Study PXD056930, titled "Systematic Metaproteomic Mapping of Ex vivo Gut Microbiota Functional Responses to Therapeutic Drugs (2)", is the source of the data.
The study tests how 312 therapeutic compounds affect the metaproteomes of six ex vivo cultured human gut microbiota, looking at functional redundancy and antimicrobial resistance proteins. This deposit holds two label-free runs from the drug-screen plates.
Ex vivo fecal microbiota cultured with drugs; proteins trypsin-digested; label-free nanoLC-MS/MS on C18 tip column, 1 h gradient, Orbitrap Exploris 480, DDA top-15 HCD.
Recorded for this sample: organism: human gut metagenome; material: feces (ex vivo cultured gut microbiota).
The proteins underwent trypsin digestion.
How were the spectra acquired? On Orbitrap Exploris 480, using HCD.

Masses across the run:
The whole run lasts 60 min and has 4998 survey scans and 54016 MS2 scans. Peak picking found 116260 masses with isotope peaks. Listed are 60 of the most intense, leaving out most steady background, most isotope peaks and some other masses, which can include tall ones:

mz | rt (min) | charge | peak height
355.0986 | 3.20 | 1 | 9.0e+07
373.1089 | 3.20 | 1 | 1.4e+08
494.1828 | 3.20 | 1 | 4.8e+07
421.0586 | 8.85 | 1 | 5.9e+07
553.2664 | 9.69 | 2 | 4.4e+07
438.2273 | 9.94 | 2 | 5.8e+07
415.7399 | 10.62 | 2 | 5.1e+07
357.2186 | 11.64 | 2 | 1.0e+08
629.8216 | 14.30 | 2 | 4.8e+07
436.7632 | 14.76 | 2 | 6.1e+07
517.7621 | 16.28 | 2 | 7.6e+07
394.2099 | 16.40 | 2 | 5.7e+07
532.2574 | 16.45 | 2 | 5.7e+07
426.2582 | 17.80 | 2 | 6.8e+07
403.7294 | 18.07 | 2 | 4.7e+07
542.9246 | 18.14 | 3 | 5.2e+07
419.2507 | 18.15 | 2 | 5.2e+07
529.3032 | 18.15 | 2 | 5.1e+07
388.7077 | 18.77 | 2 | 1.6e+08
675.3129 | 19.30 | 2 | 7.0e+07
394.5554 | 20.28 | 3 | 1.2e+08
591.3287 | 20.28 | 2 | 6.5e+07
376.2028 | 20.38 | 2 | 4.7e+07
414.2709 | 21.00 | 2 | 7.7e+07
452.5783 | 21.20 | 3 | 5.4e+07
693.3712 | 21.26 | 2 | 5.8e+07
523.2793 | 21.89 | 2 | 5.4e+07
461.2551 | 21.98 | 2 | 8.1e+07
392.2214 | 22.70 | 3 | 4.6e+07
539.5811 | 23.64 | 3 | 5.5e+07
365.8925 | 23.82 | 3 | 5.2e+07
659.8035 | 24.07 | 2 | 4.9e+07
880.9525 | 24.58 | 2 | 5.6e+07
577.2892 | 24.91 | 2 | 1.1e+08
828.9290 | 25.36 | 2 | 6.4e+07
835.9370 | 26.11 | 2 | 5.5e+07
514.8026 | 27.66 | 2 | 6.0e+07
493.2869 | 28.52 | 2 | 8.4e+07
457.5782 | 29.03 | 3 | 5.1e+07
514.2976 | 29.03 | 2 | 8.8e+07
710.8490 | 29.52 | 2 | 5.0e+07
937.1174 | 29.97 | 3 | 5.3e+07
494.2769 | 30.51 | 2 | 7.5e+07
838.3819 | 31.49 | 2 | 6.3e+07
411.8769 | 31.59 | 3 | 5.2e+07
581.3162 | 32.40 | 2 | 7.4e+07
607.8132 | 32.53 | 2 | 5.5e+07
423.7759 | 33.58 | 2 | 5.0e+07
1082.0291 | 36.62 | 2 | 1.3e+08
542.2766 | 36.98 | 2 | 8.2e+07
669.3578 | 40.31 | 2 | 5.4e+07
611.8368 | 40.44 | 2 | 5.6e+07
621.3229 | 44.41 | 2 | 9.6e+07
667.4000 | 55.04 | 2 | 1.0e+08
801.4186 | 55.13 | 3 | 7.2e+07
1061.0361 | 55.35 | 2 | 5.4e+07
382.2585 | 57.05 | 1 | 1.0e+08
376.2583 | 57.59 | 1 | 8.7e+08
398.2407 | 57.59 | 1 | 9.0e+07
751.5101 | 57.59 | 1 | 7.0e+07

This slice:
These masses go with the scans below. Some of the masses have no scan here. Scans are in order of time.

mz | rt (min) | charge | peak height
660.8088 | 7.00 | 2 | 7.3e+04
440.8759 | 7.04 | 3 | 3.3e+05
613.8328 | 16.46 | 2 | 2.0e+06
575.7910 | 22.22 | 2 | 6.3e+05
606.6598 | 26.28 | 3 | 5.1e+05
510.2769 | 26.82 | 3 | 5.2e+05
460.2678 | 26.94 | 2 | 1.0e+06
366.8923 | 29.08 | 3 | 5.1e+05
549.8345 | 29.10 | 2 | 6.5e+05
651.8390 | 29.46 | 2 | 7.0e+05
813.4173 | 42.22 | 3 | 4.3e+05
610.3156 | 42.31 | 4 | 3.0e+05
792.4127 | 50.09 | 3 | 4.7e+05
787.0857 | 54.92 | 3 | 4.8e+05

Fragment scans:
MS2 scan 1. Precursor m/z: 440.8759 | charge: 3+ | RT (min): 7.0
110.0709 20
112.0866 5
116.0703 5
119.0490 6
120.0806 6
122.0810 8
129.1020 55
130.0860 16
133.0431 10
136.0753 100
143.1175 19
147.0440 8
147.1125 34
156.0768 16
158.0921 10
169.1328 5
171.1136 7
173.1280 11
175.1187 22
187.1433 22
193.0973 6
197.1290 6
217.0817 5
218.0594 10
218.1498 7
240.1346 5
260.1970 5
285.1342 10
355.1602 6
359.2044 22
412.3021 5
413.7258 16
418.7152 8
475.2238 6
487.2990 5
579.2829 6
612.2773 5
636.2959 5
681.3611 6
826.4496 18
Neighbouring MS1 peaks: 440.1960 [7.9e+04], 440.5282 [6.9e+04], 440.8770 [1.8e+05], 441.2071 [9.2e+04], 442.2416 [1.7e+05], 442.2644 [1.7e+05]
Fragment ions:
imm R-17	112.0866
imm C(cam)	133.0431
imm Y	136.0753
y1-17	158.0921
y1	175.1187
a2	193.0973
y3	359.2044
y7(2+)	413.7258
y4	487.2990
y10(2+)	579.2829
y7	826.4496
Top hit: YGC(cam)NPNQKPSR
Probability: 99%

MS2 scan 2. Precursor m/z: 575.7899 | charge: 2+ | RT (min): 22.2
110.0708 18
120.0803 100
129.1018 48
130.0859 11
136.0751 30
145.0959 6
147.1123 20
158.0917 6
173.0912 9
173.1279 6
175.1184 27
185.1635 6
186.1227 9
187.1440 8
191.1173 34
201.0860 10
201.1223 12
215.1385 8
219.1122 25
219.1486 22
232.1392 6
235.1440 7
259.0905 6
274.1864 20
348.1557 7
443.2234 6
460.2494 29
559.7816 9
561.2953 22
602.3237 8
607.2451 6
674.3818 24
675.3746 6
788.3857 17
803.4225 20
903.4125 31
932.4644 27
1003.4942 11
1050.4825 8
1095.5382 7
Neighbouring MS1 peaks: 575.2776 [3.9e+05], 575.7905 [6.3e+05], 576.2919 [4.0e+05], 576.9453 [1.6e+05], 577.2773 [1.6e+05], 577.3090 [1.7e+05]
Fragment ions:
imm F	120.0803
y1-17	158.0917
internal AE-28	173.0912
y1	175.1184
internal LT-28	187.1440
a2	191.1173
internal AE	201.0860
internal LT	215.1385
b2	219.1122
internal EE	259.0905
b3	348.1557
y4-17	443.2234
y4	460.2494
y5	561.2953
y6	674.3818
b7	788.3857
y7	803.4225
y8	932.4644
y9	1003.4942
Top hit: FAEELTPTSR
Probability: 99%

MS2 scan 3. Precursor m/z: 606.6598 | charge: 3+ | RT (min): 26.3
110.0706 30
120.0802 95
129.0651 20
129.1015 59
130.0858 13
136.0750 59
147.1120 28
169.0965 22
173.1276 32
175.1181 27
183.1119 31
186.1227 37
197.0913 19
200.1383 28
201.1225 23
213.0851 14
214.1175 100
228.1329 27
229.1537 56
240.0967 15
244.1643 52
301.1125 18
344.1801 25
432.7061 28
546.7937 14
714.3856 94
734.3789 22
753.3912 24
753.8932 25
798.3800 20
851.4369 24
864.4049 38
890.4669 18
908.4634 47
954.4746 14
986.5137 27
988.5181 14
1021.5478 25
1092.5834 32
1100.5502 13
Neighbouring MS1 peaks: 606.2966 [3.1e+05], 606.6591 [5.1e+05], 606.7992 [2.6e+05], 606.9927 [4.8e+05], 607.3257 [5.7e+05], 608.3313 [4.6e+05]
Fragment ions:
imm H	110.0706
y1	175.1181
a2	186.1227
b2-17	197.0913
b2	214.1175
internal VGA	228.1329
internal N(deam)GGA	301.1125
y12(2+)	546.7937
y8	714.3856
y17(2+)	753.3912
y17(2+) 13C	753.8932
y9	851.4369
y10	908.4634
y11	1021.5478
y12	1092.5834
Top hit: VNVN(deam)GGAIALGHPVGASGAR
Probability: 85%
Close rivals: anything else [15%]

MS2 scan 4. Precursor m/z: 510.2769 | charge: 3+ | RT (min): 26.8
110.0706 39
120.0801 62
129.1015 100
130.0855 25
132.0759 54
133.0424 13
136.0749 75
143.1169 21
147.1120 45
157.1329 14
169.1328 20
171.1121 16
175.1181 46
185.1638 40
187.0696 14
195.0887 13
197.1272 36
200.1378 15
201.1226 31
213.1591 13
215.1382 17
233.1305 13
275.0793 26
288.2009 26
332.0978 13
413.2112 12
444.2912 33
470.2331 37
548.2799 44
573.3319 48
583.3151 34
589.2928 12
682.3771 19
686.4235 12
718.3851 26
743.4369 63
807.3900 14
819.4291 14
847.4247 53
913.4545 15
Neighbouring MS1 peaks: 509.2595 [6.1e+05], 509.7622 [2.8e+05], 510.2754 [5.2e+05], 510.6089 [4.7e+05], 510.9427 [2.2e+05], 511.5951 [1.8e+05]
Fragment ions:
imm H	110.0706
b2-17(2+)	120.0801
y1-18	129.1015
y1-17	130.0855
imm Y	136.0749
y1	147.1120
y3	413.2112
y4	470.2331
b4	548.2799
y5	583.3151
y6	682.3771
b6	718.3851
a7	819.4291
b7	847.4247
Top hit: VRYEIGEVIGHEK
Probability: 99%

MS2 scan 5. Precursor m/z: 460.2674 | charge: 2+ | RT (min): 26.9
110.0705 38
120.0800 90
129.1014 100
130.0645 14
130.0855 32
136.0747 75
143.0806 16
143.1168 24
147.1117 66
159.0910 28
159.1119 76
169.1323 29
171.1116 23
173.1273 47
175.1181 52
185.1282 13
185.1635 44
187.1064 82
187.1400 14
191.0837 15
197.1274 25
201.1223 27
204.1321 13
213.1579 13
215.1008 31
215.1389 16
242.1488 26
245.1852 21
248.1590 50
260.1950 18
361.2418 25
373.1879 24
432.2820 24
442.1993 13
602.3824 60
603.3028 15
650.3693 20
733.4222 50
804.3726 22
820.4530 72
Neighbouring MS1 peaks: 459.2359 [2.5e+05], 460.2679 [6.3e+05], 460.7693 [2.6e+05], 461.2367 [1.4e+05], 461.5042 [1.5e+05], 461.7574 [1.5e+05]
Fragment ions:
y1-18	129.1014
y1-17	130.0855
y1	147.1117
a2	159.1119
b2	187.1064
internal GLA	242.1488
y2	248.1590
y3	361.2418
internal MGLA	373.1879
y4	432.2820
y6	602.3824
y7	733.4222
y8	820.4530
Top hit: VSMGLAITK
Probability: 99%

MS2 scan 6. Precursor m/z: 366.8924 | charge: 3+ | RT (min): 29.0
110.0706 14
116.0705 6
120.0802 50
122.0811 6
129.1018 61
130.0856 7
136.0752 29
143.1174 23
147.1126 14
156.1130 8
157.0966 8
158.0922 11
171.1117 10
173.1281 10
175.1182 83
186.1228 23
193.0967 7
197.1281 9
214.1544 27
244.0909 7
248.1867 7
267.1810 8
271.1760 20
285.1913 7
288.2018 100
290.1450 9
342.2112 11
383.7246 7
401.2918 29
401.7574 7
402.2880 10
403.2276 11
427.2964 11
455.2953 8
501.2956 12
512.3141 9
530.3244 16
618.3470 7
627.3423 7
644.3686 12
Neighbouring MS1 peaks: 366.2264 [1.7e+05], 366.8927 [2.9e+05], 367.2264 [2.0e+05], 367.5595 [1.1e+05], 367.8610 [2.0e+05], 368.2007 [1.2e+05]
Fragment ions:
internal VG-28	129.1018
internal GI-28	143.1174
internal VG	157.0966
y1-17	158.0922
internal GI	171.1117
y1	175.1182
b2	186.1228
internal NE	244.0909
b3-18	267.1810
y2-17	271.1760
b3	285.1913
y2	288.2018
b4	342.2112
b5	455.2953
y4-18	512.3141
y4	530.3244
y5-17	627.3423
y5	644.3686
Top hit: GKVGINELLR
Probability: 99%

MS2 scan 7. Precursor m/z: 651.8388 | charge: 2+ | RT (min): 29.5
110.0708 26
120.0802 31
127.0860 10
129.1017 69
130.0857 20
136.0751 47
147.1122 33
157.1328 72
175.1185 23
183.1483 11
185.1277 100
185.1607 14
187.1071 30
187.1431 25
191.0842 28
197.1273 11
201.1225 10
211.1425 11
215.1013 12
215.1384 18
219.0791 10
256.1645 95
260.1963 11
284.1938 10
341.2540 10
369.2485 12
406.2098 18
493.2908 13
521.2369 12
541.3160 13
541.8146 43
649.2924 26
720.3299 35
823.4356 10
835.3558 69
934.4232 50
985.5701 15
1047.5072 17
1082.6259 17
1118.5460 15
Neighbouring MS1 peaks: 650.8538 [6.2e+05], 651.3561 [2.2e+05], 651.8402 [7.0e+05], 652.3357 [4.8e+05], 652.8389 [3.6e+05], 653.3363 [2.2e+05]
Fragment ions:
y1-18	129.1017
y1-17	130.0857
y1	147.1122
a2	157.1328
b2	185.1277
internal VD-28	187.1071
internal VD	215.1013
b3	256.1645
internal ALV	284.1938
a4	341.2540
b4	369.2485
y3	406.2098
y4	521.2369
y6	649.2924
y7	720.3299
y8	835.3558
y9	934.4232
y10	1047.5072
y11	1118.5460
Top hit: ALALVDAGADC(cam)VK
Probability: 99%

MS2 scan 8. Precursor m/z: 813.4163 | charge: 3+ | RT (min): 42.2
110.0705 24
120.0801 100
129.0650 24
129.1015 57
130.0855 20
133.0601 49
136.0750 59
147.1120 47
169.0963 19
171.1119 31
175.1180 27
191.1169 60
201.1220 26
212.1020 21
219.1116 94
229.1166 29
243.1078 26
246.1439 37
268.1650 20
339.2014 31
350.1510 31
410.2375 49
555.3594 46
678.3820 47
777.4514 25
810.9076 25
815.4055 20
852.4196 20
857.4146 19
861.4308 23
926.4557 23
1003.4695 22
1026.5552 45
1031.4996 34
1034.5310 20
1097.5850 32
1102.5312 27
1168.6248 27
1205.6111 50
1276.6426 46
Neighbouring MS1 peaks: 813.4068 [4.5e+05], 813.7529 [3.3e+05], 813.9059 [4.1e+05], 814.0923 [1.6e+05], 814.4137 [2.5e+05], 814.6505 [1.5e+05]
Fragment ions:
imm H	110.0705
imm F	120.0801
y1	133.0601
b2	171.1119
y2-17	229.1166
y2	246.1439
b14(2+)	810.9076
b15-18(2+)	852.4196
b15(2+)	861.4308
b18-18(2+)	1031.4996
Top hit: VAFDPHKVHVFDVETEQTILN
Probability: 90%

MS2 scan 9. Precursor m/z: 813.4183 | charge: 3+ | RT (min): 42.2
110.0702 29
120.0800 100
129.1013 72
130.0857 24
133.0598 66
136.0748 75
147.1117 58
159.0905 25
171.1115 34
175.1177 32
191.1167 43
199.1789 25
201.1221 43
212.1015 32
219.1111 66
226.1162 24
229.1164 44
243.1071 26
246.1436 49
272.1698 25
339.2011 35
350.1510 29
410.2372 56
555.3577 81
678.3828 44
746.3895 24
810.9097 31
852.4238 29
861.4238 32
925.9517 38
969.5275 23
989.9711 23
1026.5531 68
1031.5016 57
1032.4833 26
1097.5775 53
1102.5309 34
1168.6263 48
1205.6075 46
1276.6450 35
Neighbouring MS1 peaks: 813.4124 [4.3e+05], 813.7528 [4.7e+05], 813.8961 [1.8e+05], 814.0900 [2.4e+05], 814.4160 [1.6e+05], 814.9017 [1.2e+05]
Same precursor as scan 8 and at about the same time. The peaks in common include that scan's b2, b14(2+), b15(2+), y1 and y2.
Fragment ions:
imm H	110.0702
imm F	120.0800
y1	133.0598
b2	171.1115
y2-17	229.1164
y2	246.1436
b13(2+)	746.3895
b14(2+)	810.9097
b15-18(2+)	852.4238
b15(2+)	861.4238
b16(2+)	925.9517
b17(2+)	989.9711
b18-18(2+)	1031.5016
Top hit: VAFDPHKVHVFDVETEQTILN
Probability: 90%

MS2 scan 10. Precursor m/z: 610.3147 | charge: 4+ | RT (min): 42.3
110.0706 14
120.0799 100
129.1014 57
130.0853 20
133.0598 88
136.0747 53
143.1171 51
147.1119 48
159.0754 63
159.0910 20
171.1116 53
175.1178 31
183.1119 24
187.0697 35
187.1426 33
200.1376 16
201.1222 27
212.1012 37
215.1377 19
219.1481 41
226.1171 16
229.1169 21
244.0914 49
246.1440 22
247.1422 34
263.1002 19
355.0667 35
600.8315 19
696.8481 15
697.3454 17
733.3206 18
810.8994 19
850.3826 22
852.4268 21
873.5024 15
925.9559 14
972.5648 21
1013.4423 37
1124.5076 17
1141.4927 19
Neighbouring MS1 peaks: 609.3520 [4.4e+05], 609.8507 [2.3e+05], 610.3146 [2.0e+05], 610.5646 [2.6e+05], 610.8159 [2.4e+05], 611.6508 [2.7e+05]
Same neutral mass as scan 8, at another charge and at about the same time. Recurring here: scan 8's b2, b14(2+), y1 and y2.
Fragment ions:
imm H	110.0706
imm F	120.0799
y1	133.0598
a2	143.1171
b2	171.1116
y2-17	229.1169
y2	246.1440
b12(2+)	696.8481
b12(2+) 13C	697.3454
b14(2+)	810.8994
b15-18(2+)	852.4268
b16(2+)	925.9559
Top hit: VAFDPHKVHVFDVETEQTILN
Probability: 90%
Another precursor seems to contribute: DAGIVAC(cam)QYDEFFHR, 3+, precursor 609.94. Ions: y1 175.1178, b2 187.0697, b3 244.0914, y6 850.3826, y7 1013.4423, y8 1141.4927

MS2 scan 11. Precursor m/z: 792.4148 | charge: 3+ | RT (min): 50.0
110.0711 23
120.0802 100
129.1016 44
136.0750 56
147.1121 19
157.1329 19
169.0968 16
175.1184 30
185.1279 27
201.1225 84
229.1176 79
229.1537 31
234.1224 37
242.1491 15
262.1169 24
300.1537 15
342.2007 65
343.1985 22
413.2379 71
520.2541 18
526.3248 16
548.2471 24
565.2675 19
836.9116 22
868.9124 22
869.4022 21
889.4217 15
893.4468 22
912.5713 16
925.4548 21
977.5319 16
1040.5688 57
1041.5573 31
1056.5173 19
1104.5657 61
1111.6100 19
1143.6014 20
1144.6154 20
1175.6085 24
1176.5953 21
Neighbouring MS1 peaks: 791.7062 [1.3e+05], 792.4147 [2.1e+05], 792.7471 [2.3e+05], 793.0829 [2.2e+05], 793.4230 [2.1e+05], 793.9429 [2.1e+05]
Fragment ions:
y1	175.1184
a2	201.1225
b2	229.1176
b3	342.2007
b4	413.2379
b5	526.3248
y15-64(2+)	836.9116
y15(2+)	868.9124
y16(2+)	925.4548
y9-64	1040.5688
y9	1104.5657
y10-64	1111.6100
y10	1175.6085
Top hit: DIIAILGM(ox)DELAPEDKLTVM(ox)R
Probability: 90%

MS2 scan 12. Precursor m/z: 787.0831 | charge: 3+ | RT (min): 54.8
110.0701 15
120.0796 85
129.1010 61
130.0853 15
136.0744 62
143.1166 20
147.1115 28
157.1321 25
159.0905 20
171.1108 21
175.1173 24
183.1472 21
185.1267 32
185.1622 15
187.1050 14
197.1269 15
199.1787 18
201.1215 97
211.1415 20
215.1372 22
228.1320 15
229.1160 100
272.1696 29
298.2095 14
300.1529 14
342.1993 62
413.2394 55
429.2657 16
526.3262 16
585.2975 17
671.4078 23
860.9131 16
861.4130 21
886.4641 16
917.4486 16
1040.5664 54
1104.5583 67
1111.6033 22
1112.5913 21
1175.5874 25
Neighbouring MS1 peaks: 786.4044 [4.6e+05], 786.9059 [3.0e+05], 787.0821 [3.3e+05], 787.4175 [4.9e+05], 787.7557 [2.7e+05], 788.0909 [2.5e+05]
Compared with scan 11, this peptide measures about 16.00 Da lighter. The peaks in common include scan 11's b2, b3, b4, b5, y1, y9 and y10. Moved by the same mass, divided by the ion's charge: that scan's y15(2+) to 860.9131, y16(2+) to 917.4486.
Fragment ions:
y1	175.1173
a2	201.1215
b2	229.1160
internal IIA	298.2095
b3	342.1993
b4	413.2394
b5	526.3262
y15(2+)	860.9131
y15(2+) 13C	861.4130
y16(2+)	917.4486
y9-64	1040.5664
y9	1104.5583
y10-64	1111.6033
y10	1175.5874
Top hit: DIIAILGMDELAPEDKLTVM(ox)R
Probability: 90%

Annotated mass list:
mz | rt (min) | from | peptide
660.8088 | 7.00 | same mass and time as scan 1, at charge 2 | YGC(cam)NPNQKPSR
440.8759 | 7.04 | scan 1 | YGC(cam)NPNQKPSR
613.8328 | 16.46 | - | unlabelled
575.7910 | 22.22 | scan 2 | FAEELTPTSR
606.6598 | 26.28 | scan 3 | VNVN(deam)GGAIALGHPVGASGAR
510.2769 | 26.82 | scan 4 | VRYEIGEVIGHEK
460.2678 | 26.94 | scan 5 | VSMGLAITK
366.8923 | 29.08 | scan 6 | GKVGINELLR
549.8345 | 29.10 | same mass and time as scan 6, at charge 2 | GKVGINELLR
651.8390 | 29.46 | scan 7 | ALALVDAGADC(cam)VK
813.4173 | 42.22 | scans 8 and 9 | VAFDPHKVHVFDVETEQTILN
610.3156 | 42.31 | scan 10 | VAFDPHKVHVFDVETEQTILN
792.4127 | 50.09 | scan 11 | DIIAILGM(ox)DELAPEDKLTVM(ox)R
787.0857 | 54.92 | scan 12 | DIIAILGMDELAPEDKLTVM(ox)R